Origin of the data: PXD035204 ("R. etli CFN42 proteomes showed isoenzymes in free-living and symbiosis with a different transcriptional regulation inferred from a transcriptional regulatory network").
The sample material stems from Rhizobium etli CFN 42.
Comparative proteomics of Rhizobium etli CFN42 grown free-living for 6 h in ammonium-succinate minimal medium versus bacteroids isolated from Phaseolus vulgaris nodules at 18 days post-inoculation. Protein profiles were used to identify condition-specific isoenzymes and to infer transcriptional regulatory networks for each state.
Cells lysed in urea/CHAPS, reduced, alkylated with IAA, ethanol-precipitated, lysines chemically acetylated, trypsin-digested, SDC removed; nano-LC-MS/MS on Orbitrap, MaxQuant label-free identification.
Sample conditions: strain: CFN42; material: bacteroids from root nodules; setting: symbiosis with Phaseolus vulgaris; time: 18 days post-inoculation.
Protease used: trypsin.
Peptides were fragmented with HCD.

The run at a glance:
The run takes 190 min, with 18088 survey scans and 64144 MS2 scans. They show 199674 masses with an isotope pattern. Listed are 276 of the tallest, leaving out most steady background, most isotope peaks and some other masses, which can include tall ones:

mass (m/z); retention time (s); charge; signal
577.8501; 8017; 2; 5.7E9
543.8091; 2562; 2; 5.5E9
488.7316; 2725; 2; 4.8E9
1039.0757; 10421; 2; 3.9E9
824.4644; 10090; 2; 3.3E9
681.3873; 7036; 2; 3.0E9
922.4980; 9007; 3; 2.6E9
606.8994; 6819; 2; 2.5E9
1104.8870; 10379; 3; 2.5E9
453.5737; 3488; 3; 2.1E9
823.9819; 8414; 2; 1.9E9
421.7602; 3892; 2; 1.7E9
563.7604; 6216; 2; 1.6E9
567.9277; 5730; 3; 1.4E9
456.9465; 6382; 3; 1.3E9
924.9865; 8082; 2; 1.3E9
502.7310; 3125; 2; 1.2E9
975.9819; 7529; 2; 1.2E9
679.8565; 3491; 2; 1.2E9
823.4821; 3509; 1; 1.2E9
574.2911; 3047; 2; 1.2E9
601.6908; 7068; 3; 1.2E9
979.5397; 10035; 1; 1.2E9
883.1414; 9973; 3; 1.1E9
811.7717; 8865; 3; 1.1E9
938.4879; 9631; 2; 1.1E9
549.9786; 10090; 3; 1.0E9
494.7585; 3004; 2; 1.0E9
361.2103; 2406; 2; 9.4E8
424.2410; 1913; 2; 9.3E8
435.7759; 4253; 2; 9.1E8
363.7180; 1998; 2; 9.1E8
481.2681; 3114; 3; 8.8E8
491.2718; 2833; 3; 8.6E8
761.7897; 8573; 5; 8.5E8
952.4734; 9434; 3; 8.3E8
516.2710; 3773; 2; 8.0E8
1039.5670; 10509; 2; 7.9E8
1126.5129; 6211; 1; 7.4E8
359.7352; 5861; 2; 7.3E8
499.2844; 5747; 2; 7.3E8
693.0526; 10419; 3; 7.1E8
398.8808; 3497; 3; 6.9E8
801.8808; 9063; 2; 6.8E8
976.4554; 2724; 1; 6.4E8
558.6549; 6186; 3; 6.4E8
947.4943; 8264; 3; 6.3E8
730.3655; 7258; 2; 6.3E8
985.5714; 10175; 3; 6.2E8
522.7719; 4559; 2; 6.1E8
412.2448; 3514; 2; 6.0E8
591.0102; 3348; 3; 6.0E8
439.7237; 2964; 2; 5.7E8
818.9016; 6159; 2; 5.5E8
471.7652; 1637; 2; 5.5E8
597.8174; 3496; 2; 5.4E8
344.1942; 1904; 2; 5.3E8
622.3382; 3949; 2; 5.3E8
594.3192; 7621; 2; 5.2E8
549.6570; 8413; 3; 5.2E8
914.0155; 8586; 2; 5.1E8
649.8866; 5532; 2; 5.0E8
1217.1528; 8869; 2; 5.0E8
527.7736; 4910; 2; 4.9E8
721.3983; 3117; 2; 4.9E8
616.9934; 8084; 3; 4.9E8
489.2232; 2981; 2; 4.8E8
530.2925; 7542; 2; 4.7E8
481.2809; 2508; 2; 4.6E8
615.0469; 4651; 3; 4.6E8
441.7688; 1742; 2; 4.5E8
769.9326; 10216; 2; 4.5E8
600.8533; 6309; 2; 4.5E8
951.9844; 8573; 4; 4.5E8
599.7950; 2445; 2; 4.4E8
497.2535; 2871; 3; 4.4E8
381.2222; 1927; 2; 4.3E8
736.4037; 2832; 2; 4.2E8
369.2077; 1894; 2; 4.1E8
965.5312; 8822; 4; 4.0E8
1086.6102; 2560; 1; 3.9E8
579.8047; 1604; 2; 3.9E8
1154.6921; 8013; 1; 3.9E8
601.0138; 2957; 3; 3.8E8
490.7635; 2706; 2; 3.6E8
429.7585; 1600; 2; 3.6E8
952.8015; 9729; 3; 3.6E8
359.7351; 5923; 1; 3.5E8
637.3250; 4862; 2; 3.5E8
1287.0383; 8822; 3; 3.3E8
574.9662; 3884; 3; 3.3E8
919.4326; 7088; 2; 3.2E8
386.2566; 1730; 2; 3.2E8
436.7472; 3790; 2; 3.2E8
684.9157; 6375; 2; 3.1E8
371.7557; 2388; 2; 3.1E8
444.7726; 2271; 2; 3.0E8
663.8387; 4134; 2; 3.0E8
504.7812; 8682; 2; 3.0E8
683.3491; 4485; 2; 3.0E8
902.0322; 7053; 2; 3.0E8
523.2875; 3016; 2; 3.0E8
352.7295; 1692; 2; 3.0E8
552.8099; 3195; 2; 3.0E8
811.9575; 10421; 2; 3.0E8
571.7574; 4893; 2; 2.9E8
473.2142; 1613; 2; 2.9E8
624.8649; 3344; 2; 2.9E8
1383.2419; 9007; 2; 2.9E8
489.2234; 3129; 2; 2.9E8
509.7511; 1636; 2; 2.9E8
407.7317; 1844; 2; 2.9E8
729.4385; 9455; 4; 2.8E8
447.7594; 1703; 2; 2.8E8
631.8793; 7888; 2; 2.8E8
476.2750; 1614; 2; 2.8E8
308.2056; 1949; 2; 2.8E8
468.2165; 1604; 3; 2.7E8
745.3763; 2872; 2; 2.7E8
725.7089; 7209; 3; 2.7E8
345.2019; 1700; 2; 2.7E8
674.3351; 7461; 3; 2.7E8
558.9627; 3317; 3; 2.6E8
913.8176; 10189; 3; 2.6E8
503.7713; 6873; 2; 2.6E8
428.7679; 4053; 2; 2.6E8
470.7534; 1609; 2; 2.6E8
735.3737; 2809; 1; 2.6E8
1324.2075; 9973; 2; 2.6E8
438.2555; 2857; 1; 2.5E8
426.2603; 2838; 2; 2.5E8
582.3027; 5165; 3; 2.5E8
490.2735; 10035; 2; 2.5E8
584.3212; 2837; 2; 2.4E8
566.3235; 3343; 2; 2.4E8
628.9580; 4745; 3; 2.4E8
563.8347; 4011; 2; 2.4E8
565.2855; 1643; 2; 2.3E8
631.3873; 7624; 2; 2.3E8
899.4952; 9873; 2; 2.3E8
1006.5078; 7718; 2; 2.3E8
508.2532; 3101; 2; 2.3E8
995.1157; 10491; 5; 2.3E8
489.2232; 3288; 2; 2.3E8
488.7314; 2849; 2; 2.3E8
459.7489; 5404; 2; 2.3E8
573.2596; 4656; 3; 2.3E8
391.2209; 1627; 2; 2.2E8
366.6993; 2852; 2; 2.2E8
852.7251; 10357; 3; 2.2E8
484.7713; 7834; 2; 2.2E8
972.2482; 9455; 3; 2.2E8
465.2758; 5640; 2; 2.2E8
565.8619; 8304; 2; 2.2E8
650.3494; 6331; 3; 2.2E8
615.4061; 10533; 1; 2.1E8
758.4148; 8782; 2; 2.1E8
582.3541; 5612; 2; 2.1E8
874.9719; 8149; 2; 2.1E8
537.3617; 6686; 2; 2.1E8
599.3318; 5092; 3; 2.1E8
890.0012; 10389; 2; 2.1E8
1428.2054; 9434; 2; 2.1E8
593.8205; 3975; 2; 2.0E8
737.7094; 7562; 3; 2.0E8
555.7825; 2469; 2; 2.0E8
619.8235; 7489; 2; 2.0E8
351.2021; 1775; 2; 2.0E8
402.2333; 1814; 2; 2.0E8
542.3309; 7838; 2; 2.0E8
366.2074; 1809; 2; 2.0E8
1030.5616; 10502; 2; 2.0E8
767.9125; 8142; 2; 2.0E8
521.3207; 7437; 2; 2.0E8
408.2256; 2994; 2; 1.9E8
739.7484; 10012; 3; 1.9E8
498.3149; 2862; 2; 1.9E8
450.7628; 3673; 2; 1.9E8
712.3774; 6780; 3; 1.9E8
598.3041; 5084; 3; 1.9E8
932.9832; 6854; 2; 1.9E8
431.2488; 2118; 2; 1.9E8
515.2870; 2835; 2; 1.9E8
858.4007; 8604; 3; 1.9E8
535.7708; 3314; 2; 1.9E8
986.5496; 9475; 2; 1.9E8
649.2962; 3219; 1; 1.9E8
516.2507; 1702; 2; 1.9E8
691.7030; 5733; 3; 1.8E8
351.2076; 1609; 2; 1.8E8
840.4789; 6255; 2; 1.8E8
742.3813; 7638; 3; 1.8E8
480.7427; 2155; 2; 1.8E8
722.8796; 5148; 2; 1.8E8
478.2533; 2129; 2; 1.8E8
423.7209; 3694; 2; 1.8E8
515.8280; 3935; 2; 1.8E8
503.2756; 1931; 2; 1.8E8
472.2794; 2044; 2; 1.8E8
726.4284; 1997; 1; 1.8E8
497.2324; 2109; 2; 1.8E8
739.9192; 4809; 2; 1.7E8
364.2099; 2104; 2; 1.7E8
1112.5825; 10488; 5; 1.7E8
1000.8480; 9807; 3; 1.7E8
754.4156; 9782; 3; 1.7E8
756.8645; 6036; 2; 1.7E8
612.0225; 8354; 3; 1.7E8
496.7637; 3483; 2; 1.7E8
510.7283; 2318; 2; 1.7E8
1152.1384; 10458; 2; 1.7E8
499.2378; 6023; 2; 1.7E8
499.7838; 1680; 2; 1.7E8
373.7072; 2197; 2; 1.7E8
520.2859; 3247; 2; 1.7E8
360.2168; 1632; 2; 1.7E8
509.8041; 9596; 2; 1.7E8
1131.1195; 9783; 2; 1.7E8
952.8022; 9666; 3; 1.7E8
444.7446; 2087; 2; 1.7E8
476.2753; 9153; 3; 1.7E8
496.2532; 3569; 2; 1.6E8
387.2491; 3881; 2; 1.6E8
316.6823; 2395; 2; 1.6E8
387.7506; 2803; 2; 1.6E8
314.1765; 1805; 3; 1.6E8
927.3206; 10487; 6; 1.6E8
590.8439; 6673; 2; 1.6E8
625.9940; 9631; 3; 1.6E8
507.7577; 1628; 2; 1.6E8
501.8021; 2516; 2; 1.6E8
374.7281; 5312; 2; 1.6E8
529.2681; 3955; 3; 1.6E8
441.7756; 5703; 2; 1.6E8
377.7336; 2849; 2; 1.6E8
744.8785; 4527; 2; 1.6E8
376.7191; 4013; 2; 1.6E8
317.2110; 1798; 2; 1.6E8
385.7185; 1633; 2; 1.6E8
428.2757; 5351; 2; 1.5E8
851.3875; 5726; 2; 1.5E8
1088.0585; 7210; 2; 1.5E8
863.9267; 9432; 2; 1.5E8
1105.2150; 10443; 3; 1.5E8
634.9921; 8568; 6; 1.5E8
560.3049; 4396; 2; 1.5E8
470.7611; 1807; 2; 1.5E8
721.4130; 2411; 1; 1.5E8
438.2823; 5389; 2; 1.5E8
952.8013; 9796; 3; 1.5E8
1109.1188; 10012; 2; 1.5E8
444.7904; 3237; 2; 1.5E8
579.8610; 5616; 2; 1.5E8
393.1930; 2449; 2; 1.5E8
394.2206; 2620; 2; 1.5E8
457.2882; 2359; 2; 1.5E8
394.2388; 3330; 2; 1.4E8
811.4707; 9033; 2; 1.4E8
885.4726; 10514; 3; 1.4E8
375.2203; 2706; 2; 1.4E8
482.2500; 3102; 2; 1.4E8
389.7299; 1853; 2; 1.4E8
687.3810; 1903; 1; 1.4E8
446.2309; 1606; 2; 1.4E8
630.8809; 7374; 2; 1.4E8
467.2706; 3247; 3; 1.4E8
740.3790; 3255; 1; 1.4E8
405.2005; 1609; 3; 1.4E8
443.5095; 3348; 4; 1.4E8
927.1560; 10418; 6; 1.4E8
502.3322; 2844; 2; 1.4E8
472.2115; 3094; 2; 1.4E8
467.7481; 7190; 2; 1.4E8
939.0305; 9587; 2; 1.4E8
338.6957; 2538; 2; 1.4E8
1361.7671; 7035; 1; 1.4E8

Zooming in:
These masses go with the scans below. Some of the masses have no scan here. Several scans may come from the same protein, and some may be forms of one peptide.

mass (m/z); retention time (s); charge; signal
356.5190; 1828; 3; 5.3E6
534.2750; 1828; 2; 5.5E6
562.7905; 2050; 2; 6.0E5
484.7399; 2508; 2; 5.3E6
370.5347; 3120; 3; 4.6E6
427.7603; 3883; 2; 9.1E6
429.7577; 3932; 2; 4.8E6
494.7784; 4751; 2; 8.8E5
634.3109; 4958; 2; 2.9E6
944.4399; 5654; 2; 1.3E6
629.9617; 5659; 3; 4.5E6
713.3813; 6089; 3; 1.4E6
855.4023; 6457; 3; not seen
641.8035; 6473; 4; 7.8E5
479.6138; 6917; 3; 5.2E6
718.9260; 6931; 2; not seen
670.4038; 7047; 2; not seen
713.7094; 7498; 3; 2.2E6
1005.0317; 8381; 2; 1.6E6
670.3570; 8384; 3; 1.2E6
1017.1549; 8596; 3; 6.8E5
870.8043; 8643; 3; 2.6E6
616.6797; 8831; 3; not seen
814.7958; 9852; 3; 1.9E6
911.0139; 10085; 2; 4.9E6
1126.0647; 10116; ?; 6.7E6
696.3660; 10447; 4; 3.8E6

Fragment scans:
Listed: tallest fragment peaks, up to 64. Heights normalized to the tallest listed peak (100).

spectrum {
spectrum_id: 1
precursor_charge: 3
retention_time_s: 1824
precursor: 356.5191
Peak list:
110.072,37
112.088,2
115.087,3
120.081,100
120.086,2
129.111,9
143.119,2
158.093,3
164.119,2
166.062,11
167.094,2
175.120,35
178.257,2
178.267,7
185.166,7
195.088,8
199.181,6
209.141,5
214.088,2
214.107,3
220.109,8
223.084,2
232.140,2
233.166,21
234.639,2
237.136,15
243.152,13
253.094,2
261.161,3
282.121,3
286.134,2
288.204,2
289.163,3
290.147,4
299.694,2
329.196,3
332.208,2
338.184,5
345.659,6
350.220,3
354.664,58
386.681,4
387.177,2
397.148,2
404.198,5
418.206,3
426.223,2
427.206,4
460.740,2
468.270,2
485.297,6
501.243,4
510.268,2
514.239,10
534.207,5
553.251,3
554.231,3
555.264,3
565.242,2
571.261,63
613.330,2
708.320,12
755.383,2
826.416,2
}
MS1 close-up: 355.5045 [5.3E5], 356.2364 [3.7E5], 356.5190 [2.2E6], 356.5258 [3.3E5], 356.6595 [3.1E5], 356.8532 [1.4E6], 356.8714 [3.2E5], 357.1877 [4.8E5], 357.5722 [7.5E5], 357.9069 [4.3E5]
Peaks accounted for:
175.12 → y1
290.15 → y2
427.21 → y3
214.11 → y3^2
514.24 → y4
571.26 → y5
286.13 → y5^2
708.32 → y6
354.66 → y6^2
404.20 → y7^2
460.74 → y8^2
261.16 → b2
158.09 → y1-NH3
553.25 → y5-H2O
554.23 → y5-NH3
345.66 → y6-H2O^2
243.15 → b2-H2O
233.17 → a2
167.09 → int. HG-CO
195.09 → int. HG
209.14 → int. VH-CO
237.14 → int. VH
253.09 → int. HD
282.12 → int. HGS
350.22 → int. LVH
397.15 → int. GSHD
110.07 → Imm-H
112.09 → Imm-R-NH3
120.08 → Imm-F
Proposed peptides: {"FLVHGSHDR": "99%"}
Protein: Ribosomal protein L11 methyltransferase (prmA, Q2K6E0)
Probably co-isolated: VAAASIEHNR, charge 3, m/z 356.53; its peaks: y2 289.16, y3 426.22, y4 555.26, y6 755.38, y7 826.42

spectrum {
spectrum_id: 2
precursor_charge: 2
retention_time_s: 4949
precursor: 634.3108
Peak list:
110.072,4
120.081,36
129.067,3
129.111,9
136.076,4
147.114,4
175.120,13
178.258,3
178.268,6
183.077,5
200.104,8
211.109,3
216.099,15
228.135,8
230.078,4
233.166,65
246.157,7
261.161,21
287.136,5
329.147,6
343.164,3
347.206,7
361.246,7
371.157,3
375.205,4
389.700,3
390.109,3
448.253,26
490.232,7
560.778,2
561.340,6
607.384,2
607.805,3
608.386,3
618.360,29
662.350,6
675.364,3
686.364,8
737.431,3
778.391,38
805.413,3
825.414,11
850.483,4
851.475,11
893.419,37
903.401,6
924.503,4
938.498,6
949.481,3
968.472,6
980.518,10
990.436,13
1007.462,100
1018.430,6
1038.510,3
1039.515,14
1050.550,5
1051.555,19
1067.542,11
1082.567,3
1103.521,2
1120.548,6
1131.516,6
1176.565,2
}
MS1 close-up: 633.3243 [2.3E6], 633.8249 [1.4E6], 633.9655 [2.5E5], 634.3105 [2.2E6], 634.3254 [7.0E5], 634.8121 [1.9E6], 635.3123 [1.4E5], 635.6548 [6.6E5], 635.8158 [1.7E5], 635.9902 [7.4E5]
Peaks accounted for:
175.12 → y1
246.16 → y2
347.21 → y3
448.25 → y4
561.34 → y5
618.36 → y6
778.39 → y7
389.70 → y7^2
893.42 → y8
1007.46 → y9
1120.55 → y10
560.78 → y10^2
261.16 → b2
375.21 → b3
490.23 → b4
990.44 → y9-NH3
1103.52 → y10-NH3
903.40 → b8-H2O
233.17 → a2
228.14 → int. LN
230.08 → int. ND
343.16 → int. LND
390.11 → int. NDC(+57.02)
120.08 → Imm-F
Proposed peptides: {"FLNDC(+57.02)GITTAR": "99%"}
Protein: N5-carboxyaminoimidazole ribonucleotide synthase (purK, Q2K4E8)

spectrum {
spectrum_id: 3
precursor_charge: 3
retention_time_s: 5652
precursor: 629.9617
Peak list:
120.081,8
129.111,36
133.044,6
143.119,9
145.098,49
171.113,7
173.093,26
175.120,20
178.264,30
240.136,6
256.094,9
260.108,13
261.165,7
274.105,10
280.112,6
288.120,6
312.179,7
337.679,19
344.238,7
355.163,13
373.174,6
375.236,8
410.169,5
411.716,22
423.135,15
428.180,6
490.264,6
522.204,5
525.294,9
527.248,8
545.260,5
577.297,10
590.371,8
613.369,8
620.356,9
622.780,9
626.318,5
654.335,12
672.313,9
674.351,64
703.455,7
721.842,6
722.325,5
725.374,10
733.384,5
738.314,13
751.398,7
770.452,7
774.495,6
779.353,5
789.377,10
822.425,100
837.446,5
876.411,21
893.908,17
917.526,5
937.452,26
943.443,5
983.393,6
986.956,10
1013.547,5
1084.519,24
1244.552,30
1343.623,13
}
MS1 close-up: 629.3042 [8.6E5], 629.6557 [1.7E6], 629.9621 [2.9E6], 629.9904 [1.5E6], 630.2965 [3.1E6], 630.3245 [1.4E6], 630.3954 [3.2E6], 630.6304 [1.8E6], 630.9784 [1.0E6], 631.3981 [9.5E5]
Peaks accounted for:
175.12 → y1
312.18 → y2
525.29 → y4
654.34 → y5
725.37 → y6
822.43 → y7
411.72 → y7^2
937.45 → y8
1084.52 → y9
1244.55 → y10
622.78 → y10^2
1343.62 → y11
672.31 → y11^2
721.84 → y12^2
893.91 → y16^2
173.09 → b2
288.12 → b3
545.26 → b6
428.18 → b5-H2O
527.25 → b6-H2O
626.32 → b7-H2O
145.10 → a2
256.09 → int. DGT-H2O
260.11 → int. VC(+57.02)
274.11 → int. DGT
373.17 → int. DGTV
423.14 → int. C(+57.02)FD
522.20 → int. VC(+57.02)FD
120.08 → Imm-F
133.04 → Imm-C(cam)
Proposed peptides: {"TADGTVVC(+57.02)FDPAENVHR": "99%"}
Protein: N5-carboxyaminoimidazole ribonucleotide synthase (purK, Q2K4E8)

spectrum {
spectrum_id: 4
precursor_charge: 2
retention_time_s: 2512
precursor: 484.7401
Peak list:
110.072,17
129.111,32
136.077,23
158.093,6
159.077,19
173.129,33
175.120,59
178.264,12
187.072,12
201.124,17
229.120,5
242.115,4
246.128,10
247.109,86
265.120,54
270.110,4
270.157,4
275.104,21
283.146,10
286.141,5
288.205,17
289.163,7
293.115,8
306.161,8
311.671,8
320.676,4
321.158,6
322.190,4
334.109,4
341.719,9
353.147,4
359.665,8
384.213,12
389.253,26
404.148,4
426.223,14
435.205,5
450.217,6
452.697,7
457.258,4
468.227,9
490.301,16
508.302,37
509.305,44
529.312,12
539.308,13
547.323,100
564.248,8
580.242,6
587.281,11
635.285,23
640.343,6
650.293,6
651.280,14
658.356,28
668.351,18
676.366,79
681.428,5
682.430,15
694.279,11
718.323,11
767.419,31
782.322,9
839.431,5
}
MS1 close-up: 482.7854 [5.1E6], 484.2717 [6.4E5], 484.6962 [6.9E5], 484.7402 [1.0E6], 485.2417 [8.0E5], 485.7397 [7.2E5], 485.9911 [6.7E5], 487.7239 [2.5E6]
Peaks accounted for:
175.12 → y1
288.21 → y2
389.25 → y3
490.30 → y4
547.32 → y5
676.37 → y6
839.43 → y7
293.12 → b2
158.09 → y1-NH3
529.31 → y5-H2O
658.36 → y6-H2O
275.10 → b2-H2O
404.15 → b3-H2O
265.12 → a2
159.08 → int. GT
136.08 → Imm-Y
Proposed peptides: {"EYEGTTLR": "99%"}
Protein: Nitrilotriacetate monooxygenase protein, component A (ntaA, Q2K248)
Probably co-isolated: DAM(+15.99)AEEMR, charge 2, m/z 484.70; its peaks: b2 187.07, y2 306.16, b3 334.11, y3 435.21, y4 564.25, y5 635.29, y6 782.32

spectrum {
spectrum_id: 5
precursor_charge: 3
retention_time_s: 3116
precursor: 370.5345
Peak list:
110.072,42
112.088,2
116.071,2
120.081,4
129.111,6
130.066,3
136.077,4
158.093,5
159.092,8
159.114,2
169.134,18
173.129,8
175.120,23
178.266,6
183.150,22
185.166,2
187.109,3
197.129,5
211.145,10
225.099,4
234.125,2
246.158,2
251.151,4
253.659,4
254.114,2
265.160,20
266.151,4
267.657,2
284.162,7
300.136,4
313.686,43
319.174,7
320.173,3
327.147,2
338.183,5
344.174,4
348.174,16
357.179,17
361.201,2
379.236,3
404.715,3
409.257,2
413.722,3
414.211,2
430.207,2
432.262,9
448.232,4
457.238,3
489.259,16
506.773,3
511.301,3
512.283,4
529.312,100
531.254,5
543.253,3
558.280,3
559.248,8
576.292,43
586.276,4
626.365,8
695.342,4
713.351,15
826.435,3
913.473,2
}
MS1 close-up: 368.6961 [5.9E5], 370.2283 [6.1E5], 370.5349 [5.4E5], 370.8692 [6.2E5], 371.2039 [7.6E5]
Peaks accounted for:
175.12 → y1
361.20 → y2
489.26 → y4
576.29 → y5
713.35 → y6
357.18 → y6^2
826.44 → y7
413.72 → y7^2
913.47 → y8
457.24 → y8^2
506.77 → y9^2
338.18 → y9^3
197.13 → b2
284.16 → b3
267.66 → b5^2
158.09 → y1-NH3
344.17 → y2-NH3
558.28 → y5-H2O
695.34 → y6-H2O
348.17 → y6-H2O^2
404.72 → y7-H2O^2
448.23 → y8-H2O^2
266.15 → b3-H2O
379.24 → b4-H2O
169.13 → a2
159.11 → int. VS-CO
187.11 → int. VS
225.10 → int. HS
251.15 → int. LH
110.07 → Imm-H
112.09 → Imm-R-NH3
159.09 → Imm-W
Proposed peptides: {"PVSLHSGAWR": "99%"}
Protein: Nitrilotriacetate monooxygenase protein, component A (ntaA, Q2K248)

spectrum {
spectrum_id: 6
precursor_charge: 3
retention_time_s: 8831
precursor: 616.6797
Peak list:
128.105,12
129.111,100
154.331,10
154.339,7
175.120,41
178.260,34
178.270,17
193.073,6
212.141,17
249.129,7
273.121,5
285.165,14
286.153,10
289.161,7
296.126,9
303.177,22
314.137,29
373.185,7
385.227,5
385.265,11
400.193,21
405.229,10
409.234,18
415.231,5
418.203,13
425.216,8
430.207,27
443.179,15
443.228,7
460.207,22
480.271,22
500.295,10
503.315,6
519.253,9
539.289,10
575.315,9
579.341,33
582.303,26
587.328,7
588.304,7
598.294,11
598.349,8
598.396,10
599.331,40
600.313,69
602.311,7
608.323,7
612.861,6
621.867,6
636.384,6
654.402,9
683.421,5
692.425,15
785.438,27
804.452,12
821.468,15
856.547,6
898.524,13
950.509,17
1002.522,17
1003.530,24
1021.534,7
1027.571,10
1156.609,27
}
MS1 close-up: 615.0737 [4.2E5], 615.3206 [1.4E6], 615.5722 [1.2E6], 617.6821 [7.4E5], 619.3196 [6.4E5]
Peaks accounted for:
175.12 → y1
409.23 → y3
480.27 → y4
579.34 → y5
692.43 → y6
821.47 → y7
950.51 → y8
654.40 → b6
785.44 → b7
898.52 → b8
1027.57 → b9
1156.61 → b10
636.38 → b6-H2O
405.23 → int. VAPH
Proposed peptides: {"RLPLSSMIEEIVAPHR": "99%"}
Protein: histidine kinase (actS, Q2KE47)

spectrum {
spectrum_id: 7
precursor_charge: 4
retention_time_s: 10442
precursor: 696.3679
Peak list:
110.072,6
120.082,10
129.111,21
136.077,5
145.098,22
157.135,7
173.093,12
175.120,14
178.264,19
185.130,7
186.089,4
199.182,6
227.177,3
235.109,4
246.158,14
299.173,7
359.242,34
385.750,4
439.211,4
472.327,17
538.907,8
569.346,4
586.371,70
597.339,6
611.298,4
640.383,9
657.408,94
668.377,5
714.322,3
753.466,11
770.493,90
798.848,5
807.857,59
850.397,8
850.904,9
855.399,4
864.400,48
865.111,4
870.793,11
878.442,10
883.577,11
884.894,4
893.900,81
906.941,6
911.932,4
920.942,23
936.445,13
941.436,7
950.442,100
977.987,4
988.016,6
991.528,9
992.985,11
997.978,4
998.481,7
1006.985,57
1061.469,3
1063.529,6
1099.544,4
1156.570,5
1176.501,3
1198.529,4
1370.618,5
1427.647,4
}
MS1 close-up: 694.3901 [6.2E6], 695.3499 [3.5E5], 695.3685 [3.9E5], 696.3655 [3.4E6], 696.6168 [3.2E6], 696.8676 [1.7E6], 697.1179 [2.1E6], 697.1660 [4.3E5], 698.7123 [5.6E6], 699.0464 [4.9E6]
Peaks accounted for:
175.12 → y1
246.16 → y2
359.24 → y3
472.33 → y4
586.37 → y5
657.41 → y6
770.49 → y7
385.75 → y7^2
883.58 → y8
870.79 → y24^3
173.09 → b2
611.30 → b6
1370.62 → b13
1427.65 → b14
714.32 → b14^2
893.90 → b17^2
950.44 → b18^2
1006.99 → b19^2
1063.53 → b20^2
569.35 → y5-NH3
640.38 → y6-NH3
753.47 → y7-NH3
884.89 → b17-H2O^2
941.44 → b18-H2O^2
997.98 → b19-H2O^2
145.10 → a2
157.14 → int. IA-CO
185.13 → int. IA
186.09 → int. AN
199.18 → int. LI-CO
227.18 → int. LI
235.11 → int. FS
299.17 → int. IAN
439.21 → int. PGFH
110.07 → Imm-H
120.08 → Imm-F
998.48 → b19-H2O^2+i
Proposed peptides: {"TAPGFHSTAFSEHGPFDLIIANILAR": "99%"}
Protein: Ribosomal protein L11 methyltransferase (prmA, Q2K6E0)

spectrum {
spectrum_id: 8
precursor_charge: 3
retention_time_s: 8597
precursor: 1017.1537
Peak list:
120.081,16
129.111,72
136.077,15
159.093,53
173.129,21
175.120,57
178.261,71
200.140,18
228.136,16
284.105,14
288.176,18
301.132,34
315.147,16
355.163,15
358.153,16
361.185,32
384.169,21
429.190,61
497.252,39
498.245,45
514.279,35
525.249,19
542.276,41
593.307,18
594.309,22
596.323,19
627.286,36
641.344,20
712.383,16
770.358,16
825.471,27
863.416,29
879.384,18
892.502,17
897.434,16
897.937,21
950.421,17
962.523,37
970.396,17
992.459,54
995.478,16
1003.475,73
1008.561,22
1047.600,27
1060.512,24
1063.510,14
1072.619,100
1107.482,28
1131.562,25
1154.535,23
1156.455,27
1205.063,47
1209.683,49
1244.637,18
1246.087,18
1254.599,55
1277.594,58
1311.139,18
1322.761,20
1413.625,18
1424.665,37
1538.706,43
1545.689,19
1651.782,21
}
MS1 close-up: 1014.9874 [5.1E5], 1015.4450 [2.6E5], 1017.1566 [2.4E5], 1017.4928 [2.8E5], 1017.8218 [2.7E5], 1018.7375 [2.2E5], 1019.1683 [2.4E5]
Peaks accounted for:
175.12 → y1
361.19 → y3
498.25 → y4
627.29 → y5
863.42 → y7
992.46 → y8
1107.48 → y9
1277.59 → y11
1424.67 → y12
1538.71 → y13
1651.78 → y14
897.43 → y16^2
1003.48 → y18^2
1154.54 → y21^2
1205.06 → y22^2
1254.60 → y23^2
1311.14 → y24^2
315.15 → b3
429.19 → b4
542.28 → b5
641.34 → b6
1246.09 → y23-NH3^2
525.25 → b5-NH3
514.28 → a5
200.14 → int. NI-CO
228.14 → int. NI
301.13 → int. WN
355.16 → int. PDAA
358.15 → int. GWN
120.08 → Imm-F
159.09 → Imm-W
897.94 → y16^2+i
Proposed peptides: {"AGWNIVTTSNPDAALNFGLDEHVEHGER": "99%"}
Protein: Nitrilotriacetate monooxygenase protein, component A (ntaA, Q2K248)

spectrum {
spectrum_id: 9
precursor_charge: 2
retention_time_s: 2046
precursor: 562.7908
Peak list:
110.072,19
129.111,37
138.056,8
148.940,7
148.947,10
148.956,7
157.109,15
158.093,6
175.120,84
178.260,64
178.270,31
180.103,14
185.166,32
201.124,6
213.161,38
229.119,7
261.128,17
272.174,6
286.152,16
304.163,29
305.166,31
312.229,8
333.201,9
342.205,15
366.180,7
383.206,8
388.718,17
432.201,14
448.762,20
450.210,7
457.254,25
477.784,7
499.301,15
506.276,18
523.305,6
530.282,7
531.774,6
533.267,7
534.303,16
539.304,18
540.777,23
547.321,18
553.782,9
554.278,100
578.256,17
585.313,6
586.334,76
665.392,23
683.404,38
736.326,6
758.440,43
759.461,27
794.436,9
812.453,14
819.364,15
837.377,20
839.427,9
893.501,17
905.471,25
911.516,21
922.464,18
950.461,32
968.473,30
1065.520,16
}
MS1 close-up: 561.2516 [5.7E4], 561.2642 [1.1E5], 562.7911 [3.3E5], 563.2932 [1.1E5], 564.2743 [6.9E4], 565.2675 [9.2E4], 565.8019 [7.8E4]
Against scan 4, this peptide measures about 156.10 Da heavier. Shared peaks include that scan's y1, y5 and y7.
Peaks accounted for:
175.12 → y1
547.32 → y5
839.43 → y7
968.47 → y8
286.15 → b2
578.26 → b4
736.33 → b6
837.38 → b7
950.46 → b8
157.11 → y1-H2O
158.09 → y1-NH3
819.36 → b7-H2O
922.46 → a8
553.78 → p-H2O^2
554.28 → p-NH3^2
Proposed peptides: {"REYEGTTLR": "99%"}
Protein: Nitrilotriacetate monooxygenase protein, component A (ntaA, Q2K248)

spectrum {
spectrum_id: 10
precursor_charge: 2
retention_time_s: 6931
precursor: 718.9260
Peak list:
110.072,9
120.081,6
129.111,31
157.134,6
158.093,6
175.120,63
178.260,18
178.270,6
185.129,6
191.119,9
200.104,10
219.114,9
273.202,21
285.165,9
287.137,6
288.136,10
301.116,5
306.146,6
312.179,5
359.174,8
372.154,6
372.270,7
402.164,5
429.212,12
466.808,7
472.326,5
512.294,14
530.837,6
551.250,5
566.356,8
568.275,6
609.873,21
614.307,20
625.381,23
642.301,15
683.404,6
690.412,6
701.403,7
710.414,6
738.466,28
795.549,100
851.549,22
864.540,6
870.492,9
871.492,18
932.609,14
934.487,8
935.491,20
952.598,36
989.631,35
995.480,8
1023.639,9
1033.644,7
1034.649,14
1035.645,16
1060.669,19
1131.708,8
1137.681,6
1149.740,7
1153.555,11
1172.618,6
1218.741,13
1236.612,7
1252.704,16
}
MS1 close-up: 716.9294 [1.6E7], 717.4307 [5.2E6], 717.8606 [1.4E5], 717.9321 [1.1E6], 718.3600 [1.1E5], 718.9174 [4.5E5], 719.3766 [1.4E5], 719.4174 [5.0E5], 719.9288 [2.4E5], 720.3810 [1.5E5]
Peaks accounted for:
175.12 → y1
472.33 → y4
795.55 → y7
932.61 → y8
466.81 → y8^2
989.63 → y9
1060.67 → y10
530.84 → y10^2
1131.71 → y11
566.36 → y11^2
1218.74 → y12
609.87 → y12^2
683.40 → y13^2
219.11 → b2
306.15 → b3
642.30 → b7
158.09 → y1-NH3
288.14 → b3-H2O
359.17 → b4-H2O
191.12 → a2
614.31 → a7
710.41 → p-NH3^2
200.10 → int. AAG
287.14 → int. SAAG
110.07 → Imm-H
120.08 → Imm-F
Proposed peptides: {"AFSAAGHPLLLIAR": "99%"}
Protein: Serine 3-dehydrogenase (RHE_PA00025, Q2K2B6)
Probably co-isolated: IADNATLILSLHR, charge 2, m/z 718.92; its peaks: b2 185.13, y2 312.18, y4 512.29, y5 625.38, y6 738.47, y7 851.55, y8 952.60, y9 1023.64, y10 1137.68, y11 1252.70

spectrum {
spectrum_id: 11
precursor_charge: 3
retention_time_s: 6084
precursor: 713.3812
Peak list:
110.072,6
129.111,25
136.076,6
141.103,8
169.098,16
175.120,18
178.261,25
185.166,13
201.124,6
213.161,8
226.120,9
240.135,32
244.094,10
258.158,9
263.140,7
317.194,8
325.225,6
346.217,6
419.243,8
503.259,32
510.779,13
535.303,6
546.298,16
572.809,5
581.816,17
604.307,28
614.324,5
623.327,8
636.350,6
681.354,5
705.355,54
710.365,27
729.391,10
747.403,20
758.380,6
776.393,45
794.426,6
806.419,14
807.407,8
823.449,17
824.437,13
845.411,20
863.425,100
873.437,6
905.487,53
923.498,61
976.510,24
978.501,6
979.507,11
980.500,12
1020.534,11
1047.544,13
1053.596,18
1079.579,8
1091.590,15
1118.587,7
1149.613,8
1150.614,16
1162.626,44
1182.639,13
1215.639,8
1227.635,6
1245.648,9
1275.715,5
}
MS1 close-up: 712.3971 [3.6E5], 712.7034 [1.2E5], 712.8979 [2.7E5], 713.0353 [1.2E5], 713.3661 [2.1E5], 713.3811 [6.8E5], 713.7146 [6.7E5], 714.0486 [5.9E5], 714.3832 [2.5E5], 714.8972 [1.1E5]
Peaks accounted for:
175.12 → y1
317.19 → y3
503.26 → y5
604.31 → y6
705.36 → y7
776.39 → y8
863.43 → y9
976.51 → y10
1047.54 → y11
1118.59 → y12
1215.64 → y13
535.30 → b5
636.35 → b6
824.44 → b8
923.50 → b9
510.78 → b10^2
1091.59 → b11
546.30 → b11^2
1162.63 → b12
581.82 → b12^2
1275.72 → b13
758.38 → y8-H2O
845.41 → y9-H2O
806.42 → b8-H2O
807.41 → b8-NH3
905.49 → b9-H2O
572.81 → b12-H2O^2
141.10 → int. PA-CO
169.10 → int. PA
201.12 → int. TV
240.14 → int. PAA
110.07 → Imm-H
Proposed peptides: {"NGILHTSTVPAAISATTGEAAR": "99%"}
Protein: N5-carboxyaminoimidazole ribonucleotide synthase (purK, Q2K4E8)

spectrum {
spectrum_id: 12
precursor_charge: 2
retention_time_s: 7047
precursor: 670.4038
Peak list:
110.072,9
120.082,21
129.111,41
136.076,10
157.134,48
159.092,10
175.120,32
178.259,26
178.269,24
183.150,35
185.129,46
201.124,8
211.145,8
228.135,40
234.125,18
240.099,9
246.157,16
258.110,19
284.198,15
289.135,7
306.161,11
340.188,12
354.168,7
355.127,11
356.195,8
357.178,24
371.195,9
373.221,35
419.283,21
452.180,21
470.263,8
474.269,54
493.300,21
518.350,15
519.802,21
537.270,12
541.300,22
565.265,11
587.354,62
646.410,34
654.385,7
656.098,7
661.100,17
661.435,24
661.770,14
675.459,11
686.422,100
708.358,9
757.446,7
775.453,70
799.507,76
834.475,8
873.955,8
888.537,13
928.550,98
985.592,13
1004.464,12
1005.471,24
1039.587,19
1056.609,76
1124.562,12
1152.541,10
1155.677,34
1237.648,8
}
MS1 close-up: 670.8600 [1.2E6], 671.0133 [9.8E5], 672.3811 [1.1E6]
Peaks accounted for:
175.12 → y1
373.22 → y3
474.27 → y4
587.35 → y5
686.42 → y6
799.51 → y7
928.55 → y8
1056.61 → y9
1155.68 → y10
185.13 → b2
284.20 → b3
541.30 → b5
654.39 → b6
356.20 → y3-NH3
1039.59 → y9-NH3
519.80 → y9-H2O^2
157.13 → a2
228.14 → int. VQ
240.10 → int. QE-H2O
258.11 → int. QE
357.18 → int. VQE
371.20 → int. QEI
470.26 → int. IVQE
Proposed peptides: {"AIVQEIVITPTR": "99%"}
Protein: Serine 3-dehydrogenase (RHE_PA00025, Q2K2B6)

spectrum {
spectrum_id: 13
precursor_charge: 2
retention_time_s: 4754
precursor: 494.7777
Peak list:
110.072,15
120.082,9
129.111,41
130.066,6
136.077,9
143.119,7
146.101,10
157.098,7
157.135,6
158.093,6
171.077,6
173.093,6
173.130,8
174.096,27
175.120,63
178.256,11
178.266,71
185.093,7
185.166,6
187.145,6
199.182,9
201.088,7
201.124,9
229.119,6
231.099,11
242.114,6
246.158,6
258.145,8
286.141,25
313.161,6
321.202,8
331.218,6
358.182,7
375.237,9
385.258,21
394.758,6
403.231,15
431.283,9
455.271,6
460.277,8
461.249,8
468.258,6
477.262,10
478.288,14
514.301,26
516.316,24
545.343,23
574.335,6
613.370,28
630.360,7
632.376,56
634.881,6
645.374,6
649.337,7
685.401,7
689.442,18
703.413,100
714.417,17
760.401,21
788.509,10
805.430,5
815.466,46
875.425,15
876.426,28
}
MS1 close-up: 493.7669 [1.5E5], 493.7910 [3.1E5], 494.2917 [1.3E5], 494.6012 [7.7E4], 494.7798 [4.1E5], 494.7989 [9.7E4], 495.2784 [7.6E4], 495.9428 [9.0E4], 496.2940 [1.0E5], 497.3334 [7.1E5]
Peaks accounted for:
175.12 → y1
375.24 → y3
545.34 → y5
632.38 → y6
703.41 → y7
286.14 → b3
158.09 → y1-NH3
685.40 → y7-H2O
258.15 → a3
Proposed peptides: {"N(+0.98)GIASGIVTR": "95%"}
Protein: Ribosomal protein L11 methyltransferase (prmA, Q2K6E0)

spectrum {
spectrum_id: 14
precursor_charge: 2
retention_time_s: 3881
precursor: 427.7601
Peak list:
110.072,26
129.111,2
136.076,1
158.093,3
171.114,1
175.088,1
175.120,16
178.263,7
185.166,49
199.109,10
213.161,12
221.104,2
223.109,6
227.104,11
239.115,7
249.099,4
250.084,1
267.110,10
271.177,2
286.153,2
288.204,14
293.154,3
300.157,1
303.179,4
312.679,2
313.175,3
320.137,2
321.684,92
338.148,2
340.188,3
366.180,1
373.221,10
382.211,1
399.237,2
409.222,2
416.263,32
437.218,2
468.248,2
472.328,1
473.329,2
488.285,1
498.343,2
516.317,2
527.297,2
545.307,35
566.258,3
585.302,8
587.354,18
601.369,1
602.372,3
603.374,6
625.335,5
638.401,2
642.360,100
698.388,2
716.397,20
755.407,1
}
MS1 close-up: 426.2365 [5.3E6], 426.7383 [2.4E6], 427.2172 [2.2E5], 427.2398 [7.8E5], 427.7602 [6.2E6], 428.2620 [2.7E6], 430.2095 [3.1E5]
Peaks accounted for:
175.12 → y1
303.18 → y2
416.26 → y3
545.31 → y4
642.36 → y5
321.68 → y5^2
213.16 → b2
158.09 → y1-NH3
286.15 → y2-NH3
399.24 → y3-NH3
527.30 → y4-H2O
625.34 → y5-NH3
312.68 → y5-H2O^2
185.17 → a2
199.11 → int. PE-CO
227.10 → int. PE
340.19 → int. PEL
468.25 → int. PELQ
Proposed peptides: {"LVPELQR": "99%"}
Protein: Nitrilotriacetate monooxygenase protein, component A (ntaA, Q2K248)

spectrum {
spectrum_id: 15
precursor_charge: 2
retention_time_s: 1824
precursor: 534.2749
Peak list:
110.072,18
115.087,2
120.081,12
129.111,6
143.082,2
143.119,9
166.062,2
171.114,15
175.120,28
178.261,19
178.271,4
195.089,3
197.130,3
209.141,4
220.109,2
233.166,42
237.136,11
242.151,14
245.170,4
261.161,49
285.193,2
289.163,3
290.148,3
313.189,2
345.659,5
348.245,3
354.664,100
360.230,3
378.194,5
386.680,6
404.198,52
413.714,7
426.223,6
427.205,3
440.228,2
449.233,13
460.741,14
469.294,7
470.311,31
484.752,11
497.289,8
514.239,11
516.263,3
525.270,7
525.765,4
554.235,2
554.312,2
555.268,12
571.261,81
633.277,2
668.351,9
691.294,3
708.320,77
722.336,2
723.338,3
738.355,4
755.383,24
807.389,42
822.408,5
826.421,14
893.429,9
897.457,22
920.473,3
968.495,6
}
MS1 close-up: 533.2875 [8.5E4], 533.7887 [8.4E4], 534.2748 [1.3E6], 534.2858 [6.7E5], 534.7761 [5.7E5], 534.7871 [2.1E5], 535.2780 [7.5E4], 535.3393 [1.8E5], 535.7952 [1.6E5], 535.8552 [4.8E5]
Same neutral mass as scan 1, at another charge and at about the same time. The peaks in common include scan 1's y2, y3, y4, y5, y6, y6^2, y7^2 and y8^2.
Peaks accounted for:
175.12 → y1
290.15 → y2
427.21 → y3
514.24 → y4
571.26 → y5
708.32 → y6
354.66 → y6^2
807.39 → y7
404.20 → y7^2
920.47 → y8
460.74 → y8^2
261.16 → b2
360.23 → b3
497.29 → b4
554.31 → b5
893.43 → b8
554.24 → y5-NH3
691.29 → y6-NH3
345.66 → y6-H2O^2
233.17 → a2
469.29 → a4
525.27 → p-H2O^2
525.77 → p-NH3^2
195.09 → int. HG
209.14 → int. VH-CO
237.14 → int. VH
110.07 → Imm-H
120.08 → Imm-F
Proposed peptides: {"FLVHGSHDR": "99%"}
Protein: Ribosomal protein L11 methyltransferase (prmA, Q2K6E0)
Probably co-isolated: VAAASIEHNR, charge 2, m/z 534.29; its peaks: b2 171.11, b3 242.15, y2 289.16, b4 313.19, y3 426.22, y4 555.27, y5 668.35, y6 755.38, y7 826.42, y8 897.46, y9 968.50

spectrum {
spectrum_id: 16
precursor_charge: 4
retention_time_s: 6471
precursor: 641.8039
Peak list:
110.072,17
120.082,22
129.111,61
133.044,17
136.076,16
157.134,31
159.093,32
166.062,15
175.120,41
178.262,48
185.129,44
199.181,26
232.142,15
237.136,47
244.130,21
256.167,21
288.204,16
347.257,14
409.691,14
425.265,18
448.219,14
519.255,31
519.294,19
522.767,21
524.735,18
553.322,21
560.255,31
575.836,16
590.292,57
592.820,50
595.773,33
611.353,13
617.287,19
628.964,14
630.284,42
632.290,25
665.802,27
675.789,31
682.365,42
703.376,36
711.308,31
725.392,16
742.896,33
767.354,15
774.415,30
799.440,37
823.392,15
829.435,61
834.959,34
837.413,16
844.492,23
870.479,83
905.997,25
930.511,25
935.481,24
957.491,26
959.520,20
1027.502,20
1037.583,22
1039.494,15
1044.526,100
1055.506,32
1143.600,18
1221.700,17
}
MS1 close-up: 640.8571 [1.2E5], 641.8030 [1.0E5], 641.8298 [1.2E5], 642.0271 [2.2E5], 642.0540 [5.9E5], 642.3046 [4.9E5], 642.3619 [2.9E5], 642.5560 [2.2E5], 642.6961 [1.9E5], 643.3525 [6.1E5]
Peaks accounted for:
175.12 → y1
288.20 → y2
425.27 → y3
553.32 → y4
682.37 → y5
829.44 → y6
957.49 → y7
1044.53 → y8
522.77 → y8^2
1143.60 → y9
823.39 → y14^2
237.14 → b2
632.29 → b6
409.69 → b7^2
524.74 → b9^2
560.26 → b10^2
595.77 → b11^2
675.79 → b12^2
711.31 → b13^2
1027.50 → y8-NH3
110.07 → Imm-H
120.08 → Imm-F
133.04 → Imm-C(cam)
159.09 → Imm-W
Proposed peptides: {"VHNSGHWTEAAC(+57.02)AVSQFEQHIR": "99%"}
Protein: N5-carboxyaminoimidazole ribonucleotide synthase (purK, Q2K4E8)
Probably co-isolated: LAAALERPSQIAIAASEGR, charge 3, m/z 642.03; its peaks: b2 185.13, y2 232.14, b3 256.17, y4 448.22, y5 519.26, y6 590.29, y7 703.38, y8 774.42, b10 1037.58, b12 1221.70

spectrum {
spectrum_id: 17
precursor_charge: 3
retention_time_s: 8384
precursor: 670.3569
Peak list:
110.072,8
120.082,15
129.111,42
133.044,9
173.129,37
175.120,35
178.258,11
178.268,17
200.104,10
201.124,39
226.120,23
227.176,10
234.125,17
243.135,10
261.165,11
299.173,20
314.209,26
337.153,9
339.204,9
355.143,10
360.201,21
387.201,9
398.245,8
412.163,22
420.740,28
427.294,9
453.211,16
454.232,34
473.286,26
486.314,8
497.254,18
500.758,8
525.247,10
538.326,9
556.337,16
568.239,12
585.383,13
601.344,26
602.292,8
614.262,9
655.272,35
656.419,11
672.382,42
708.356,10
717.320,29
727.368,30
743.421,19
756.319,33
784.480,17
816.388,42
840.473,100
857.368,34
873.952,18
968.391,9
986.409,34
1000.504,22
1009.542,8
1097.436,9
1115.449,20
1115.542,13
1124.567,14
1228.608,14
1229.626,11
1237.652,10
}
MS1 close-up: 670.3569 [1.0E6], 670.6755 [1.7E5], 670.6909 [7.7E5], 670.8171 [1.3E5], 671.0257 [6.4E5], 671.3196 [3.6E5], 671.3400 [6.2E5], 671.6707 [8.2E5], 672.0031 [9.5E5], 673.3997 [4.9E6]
Peaks accounted for:
175.12 → y1
360.20 → y3
473.29 → y4
601.34 → y5
672.38 → y6
743.42 → y7
840.47 → y8
420.74 → y8^2
1000.50 → y9
500.76 → y9^2
1115.54 → y10
1228.61 → y11
727.37 → y13^2
201.12 → b2
314.21 → b3
427.29 → b4
556.34 → b5
538.33 → b5-H2O
173.13 → a2
200.10 → int. AQ
226.12 → int. PQ
227.18 → int. IL
243.14 → int. LE
299.17 → int. LAN
339.20 → int. PQL
454.23 → int. PQLD
614.26 → int. PQLDC(+57.02)
133.04 → Imm-C(cam)
Proposed peptides: {"TVILEPQLDC(+57.02)PAAQLANR": "99%"}
Protein: N5-carboxyaminoimidazole ribonucleotide synthase (purK, Q2K4E8)

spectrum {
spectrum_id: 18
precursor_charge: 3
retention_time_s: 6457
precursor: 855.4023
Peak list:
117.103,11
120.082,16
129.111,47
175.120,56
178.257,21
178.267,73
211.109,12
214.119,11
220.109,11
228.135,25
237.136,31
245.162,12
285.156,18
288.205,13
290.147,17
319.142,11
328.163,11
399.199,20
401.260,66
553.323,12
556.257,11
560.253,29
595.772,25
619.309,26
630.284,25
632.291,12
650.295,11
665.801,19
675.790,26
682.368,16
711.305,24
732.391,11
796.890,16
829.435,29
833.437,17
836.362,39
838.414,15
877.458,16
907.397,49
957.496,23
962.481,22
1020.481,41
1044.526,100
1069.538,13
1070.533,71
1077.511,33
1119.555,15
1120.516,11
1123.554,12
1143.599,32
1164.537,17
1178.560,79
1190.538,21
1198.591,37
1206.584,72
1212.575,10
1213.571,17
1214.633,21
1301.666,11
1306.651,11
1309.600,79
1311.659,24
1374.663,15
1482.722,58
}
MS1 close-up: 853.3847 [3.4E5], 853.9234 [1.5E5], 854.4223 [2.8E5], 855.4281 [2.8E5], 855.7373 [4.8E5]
Same neutral mass as scan 16, at another charge and at about the same time. The peaks in common include that scan's y1, y2, y4, y5, y6, y7, y8 and y9.
Peaks accounted for:
175.12 → y1
288.21 → y2
553.32 → y4
682.37 → y5
829.44 → y6
957.50 → y7
1044.53 → y8
1143.60 → y9
1214.63 → y10
1374.66 → y11
1164.54 → y20^2
237.14 → b2
632.29 → b6
560.25 → b10^2
1190.54 → b11
595.77 → b11^2
675.79 → b12^2
711.31 → b13^2
120.08 → Imm-F
Proposed peptides: {"VHNSGHWTEAAC(+57.02)AVSQFEQHIR": "99%"}
Protein: N5-carboxyaminoimidazole ribonucleotide synthase (purK, Q2K4E8)

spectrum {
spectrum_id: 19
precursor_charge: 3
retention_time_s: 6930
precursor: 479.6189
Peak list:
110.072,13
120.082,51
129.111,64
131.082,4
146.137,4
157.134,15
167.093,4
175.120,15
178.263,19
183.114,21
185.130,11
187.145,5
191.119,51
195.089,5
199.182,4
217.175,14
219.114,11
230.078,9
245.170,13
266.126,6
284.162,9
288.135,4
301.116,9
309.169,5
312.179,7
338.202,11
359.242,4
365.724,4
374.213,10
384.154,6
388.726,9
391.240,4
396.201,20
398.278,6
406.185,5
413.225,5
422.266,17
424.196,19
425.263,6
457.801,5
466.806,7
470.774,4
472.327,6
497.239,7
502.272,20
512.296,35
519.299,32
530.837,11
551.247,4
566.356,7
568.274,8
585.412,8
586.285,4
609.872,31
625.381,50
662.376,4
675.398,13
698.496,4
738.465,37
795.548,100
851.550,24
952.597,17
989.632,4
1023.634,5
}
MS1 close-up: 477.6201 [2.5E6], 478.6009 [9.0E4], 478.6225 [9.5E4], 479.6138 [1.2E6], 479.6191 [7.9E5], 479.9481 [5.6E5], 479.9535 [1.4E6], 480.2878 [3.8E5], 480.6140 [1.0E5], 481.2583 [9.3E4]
The same neutral mass as scan 10, in a different charge state and at about the same time. Recurring here: that scan's y1, y4, y7, y8^2, y9, y10^2, y11^2 and y12^2.
Peaks accounted for:
175.12 → y1
359.24 → y3
472.33 → y4
585.41 → y5
698.50 → y6
795.55 → y7
398.28 → y7^2
466.81 → y8^2
989.63 → y9
530.84 → y10^2
566.36 → y11^2
609.87 → y12^2
219.11 → b2
288.14 → b3-H2O
191.12 → a2
266.13 → int. AGH
110.07 → Imm-H
120.08 → Imm-F
Proposed peptides: {"AFSAAGHPLLLIAR": "99%"}
Protein: Serine 3-dehydrogenase (RHE_PA00025, Q2K2B6)
Probably co-isolated: IADNATLILSLHR, charge 3, m/z 479.61; its peaks: b2 185.13, y2 312.18, y3 425.26, y4 512.30, b6 586.29, y5 625.38, y6 738.47, y7 851.55, y8 952.60, y9 1023.63

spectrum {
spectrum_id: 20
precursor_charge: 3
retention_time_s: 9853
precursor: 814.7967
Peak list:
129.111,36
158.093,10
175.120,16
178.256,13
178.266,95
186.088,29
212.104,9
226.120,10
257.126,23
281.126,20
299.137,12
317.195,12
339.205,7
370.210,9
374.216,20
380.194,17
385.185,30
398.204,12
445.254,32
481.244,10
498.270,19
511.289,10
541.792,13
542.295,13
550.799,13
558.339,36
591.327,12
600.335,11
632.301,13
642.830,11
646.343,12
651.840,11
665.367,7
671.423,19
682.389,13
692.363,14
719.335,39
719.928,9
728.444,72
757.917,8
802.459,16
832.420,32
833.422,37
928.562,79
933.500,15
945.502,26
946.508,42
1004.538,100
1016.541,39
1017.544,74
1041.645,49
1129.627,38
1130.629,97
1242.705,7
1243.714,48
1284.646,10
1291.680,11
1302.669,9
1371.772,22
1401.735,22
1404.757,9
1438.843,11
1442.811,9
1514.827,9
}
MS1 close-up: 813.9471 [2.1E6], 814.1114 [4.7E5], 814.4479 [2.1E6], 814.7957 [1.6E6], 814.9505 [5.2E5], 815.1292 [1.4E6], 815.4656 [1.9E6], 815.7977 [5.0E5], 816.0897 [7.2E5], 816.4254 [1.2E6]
Peaks accounted for:
175.12 → y1
374.22 → y3
445.25 → y4
558.34 → y5
671.42 → y6
728.44 → y7
928.56 → y9
1041.65 → y10
1438.84 → y15
719.93 → y15^2
933.50 → b9
1004.54 → b10
1302.67 → b14
651.84 → b14^2
1401.74 → b15
1514.83 → b16
757.92 → b16^2
158.09 → y1-NH3
542.30 → b11-H2O^2
1284.65 → b14-H2O
642.83 → b14-H2O^2
692.36 → b15-H2O^2
212.10 → int. PGG
226.12 → int. APG
299.14 → int. PGGS
339.21 → int. PQL
398.20 → int. PGGSV
511.29 → int. PGGSVI
Proposed peptides: {"MAPQLAAHLAPGGSVILSGILAAQR": "90%"}
Protein: Ribosomal protein L11 methyltransferase (prmA, Q2K6E0)

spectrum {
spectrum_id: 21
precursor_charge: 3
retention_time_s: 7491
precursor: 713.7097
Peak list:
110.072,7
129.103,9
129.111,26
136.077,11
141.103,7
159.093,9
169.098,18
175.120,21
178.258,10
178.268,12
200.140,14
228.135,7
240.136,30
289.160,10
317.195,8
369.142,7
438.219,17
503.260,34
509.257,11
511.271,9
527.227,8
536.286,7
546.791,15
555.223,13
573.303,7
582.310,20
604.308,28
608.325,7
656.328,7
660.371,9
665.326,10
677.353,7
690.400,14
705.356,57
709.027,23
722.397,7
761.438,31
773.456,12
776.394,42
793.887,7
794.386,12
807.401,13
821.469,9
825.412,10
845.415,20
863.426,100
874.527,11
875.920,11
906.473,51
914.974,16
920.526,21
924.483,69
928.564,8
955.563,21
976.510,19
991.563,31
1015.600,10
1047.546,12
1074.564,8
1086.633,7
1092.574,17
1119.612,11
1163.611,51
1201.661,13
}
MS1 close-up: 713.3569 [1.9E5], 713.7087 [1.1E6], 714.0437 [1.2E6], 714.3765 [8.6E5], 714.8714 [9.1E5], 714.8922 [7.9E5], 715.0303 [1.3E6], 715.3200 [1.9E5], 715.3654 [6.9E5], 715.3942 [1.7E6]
Relative to scan 11, this peptide measures about 0.99 Da heavier. Recurring here: scan 11's y3, y5, y6, y7, y8, y9, y10 and y11. Moved by the same mass, divided by the ion's charge: scan 11's b5 to 536.29, b8 to 825.41, b9 to 924.48, b10^2 to 511.27, b11 to 1092.57.
Peaks accounted for:
175.12 → y1
317.20 → y3
503.26 → y5
604.31 → y6
705.36 → y7
776.39 → y8
863.43 → y9
976.51 → y10
1047.55 → y11
608.33 → y13^2
536.29 → b5
825.41 → b8
924.48 → b9
511.27 → b10^2
1092.57 → b11
546.79 → b11^2
1163.61 → b12
582.31 → b12^2
845.42 → y9-H2O
807.40 → b8-H2O
906.47 → b9-H2O
1074.56 → b11-H2O
573.30 → b12-H2O^2
141.10 → int. PA-CO
169.10 → int. PA
240.14 → int. PAA
110.07 → Imm-H
Proposed peptides: {"N(+0.98)GILHTSTVPAAISATTGEAAR": "98%"}
Protein: N5-carboxyaminoimidazole ribonucleotide synthase (purK, Q2K4E8)

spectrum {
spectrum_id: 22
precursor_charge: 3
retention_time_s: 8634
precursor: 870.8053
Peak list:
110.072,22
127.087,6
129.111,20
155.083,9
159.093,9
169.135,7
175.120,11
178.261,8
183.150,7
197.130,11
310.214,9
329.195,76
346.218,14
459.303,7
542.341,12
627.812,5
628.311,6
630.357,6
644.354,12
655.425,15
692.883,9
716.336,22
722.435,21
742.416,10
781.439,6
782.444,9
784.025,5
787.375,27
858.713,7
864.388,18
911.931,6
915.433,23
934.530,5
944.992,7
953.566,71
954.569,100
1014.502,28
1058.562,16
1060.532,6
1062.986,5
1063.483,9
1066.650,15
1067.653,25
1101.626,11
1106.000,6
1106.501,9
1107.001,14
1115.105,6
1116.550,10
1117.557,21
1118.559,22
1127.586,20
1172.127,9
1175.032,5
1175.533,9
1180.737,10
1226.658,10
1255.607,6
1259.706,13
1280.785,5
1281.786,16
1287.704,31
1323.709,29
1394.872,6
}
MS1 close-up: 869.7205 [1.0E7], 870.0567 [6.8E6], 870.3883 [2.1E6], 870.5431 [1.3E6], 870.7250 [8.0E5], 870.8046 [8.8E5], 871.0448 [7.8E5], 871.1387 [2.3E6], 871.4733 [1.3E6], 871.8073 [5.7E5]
Peaks accounted for:
175.12 → y1
329.20 → y3
716.34 → y7
787.38 → y8
915.43 → y9
1014.50 → y10
1127.59 → y11
1226.66 → y12
1323.71 → y13
944.99 → y18^2
1058.56 → y20^2
1115.11 → y21^2
1172.13 → y22^2
155.08 → b2
722.44 → b7
1101.63 → b11
1287.70 → b12
644.35 → b12^2
692.88 → b13^2
742.42 → b14^2
127.09 → a2
1259.71 → a12
169.14 → int. PV-CO
197.13 → int. PV
310.21 → int. PVI
159.09 → Imm-W
Proposed peptides: {"GPLNIARPPQGWPVIVQAGQSDPGR": "99%"}
Protein: Nitrilotriacetate monooxygenase protein, component A (ntaA, Q2K248)

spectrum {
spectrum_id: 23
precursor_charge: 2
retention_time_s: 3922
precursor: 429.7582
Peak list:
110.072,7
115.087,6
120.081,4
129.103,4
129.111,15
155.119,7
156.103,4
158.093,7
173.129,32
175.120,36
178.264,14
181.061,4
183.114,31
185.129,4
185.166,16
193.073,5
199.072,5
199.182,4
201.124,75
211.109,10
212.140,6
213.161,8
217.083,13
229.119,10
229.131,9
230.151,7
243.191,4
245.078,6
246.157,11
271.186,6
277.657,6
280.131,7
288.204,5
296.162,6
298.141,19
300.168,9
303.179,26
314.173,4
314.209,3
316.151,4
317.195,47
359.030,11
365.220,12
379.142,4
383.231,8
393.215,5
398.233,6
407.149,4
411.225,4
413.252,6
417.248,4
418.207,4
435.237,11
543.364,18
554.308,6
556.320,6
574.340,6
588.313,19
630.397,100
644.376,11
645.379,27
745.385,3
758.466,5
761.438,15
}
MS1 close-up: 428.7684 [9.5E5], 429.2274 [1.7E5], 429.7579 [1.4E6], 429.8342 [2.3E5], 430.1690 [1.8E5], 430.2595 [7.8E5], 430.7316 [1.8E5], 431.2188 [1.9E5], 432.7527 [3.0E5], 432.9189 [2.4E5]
Peaks accounted for:
175.12 → y1
246.16 → y2
317.20 → y3
543.36 → y5
630.40 → y6
229.12 → b2
316.15 → b3
158.09 → y1-NH3
229.13 → y2-NH3
300.17 → y3-NH3
413.25 → y4-NH3
211.11 → b2-H2O
298.14 → b3-H2O
411.23 → b4-H2O
201.12 → a2
185.13 → int. IA
314.21 → int. SII
Proposed peptides: {"EVSIIAAR": "85%"}
Protein: N5-carboxyaminoimidazole ribonucleotide synthase (purK, Q2K4E8)

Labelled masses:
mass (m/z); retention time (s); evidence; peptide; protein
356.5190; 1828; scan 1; FLVHGSHDR; prmA
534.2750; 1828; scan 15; FLVHGSHDR; prmA
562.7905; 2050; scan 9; REYEGTTLR; ntaA
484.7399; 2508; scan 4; EYEGTTLR; ntaA
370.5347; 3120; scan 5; PVSLHSGAWR; ntaA
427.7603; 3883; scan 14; LVPELQR; ntaA
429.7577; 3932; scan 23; EVSIIAAR; purK
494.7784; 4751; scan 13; N(+0.98)GIASGIVTR; prmA
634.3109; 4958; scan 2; FLNDC(+57.02)GITTAR; purK
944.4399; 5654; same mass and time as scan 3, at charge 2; TADGTVVC(+57.02)FDPAENVHR; purK
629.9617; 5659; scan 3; TADGTVVC(+57.02)FDPAENVHR; purK
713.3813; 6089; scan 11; NGILHTSTVPAAISATTGEAAR; purK
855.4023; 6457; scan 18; VHNSGHWTEAAC(+57.02)AVSQFEQHIR; purK
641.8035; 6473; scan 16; VHNSGHWTEAAC(+57.02)AVSQFEQHIR; purK
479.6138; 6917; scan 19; AFSAAGHPLLLIAR; Serine 3-dehydrogenase (Q2K2B6)
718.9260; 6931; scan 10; AFSAAGHPLLLIAR; Serine 3-dehydrogenase (Q2K2B6)
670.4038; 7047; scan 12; AIVQEIVITPTR; Serine 3-dehydrogenase (Q2K2B6)
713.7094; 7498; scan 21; N(+0.98)GILHTSTVPAAISATTGEAAR; purK
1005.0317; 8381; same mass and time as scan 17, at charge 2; TVILEPQLDC(+57.02)PAAQLANR; purK
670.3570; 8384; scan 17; TVILEPQLDC(+57.02)PAAQLANR; purK
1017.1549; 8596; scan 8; AGWNIVTTSNPDAALNFGLDEHVEHGER; ntaA
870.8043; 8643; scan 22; GPLNIARPPQGWPVIVQAGQSDPGR; ntaA
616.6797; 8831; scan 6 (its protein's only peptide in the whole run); RLPLSSMIEEIVAPHR; actS (rests on one peptide)
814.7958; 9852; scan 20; MAPQLAAHLAPGGSVILSGILAAQR; prmA
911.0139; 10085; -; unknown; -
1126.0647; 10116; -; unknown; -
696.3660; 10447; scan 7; TAPGFHSTAFSEHGPFDLIIANILAR; prmA

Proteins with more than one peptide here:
- Scans 1, 7, 13, 15 and 20: 4 peptides of Ribosomal protein L11 methyltransferase (prmA, Q2K6E0). These scans cover residues 102-110, 197-232 and 237-261 of its 292 residues.
- Scans 2, 3, 11, 16, 17, 18, 21 and 23: 6 peptides of N5-carboxyaminoimidazole ribonucleotide synthase (purK, Q2K4E8). These scans cover residues 46-63, 125-135, 203-249 and 286-307 of its 373 residues.
- Scans 4, 5, 8, 9, 14 and 22: 6 peptides of Nitrilotriacetate monooxygenase protein, component A (ntaA, Q2K248). These scans cover residues 15-24, 126-153, 205-229, 408-414 and 420-428 of its 445 residues.
- Scans 10, 12 and 19: 2 peptides of Serine 3-dehydrogenase (RHE_PA00025, Q2K2B6). These scans cover residues 26-39 and 230-241 of its 244 residues.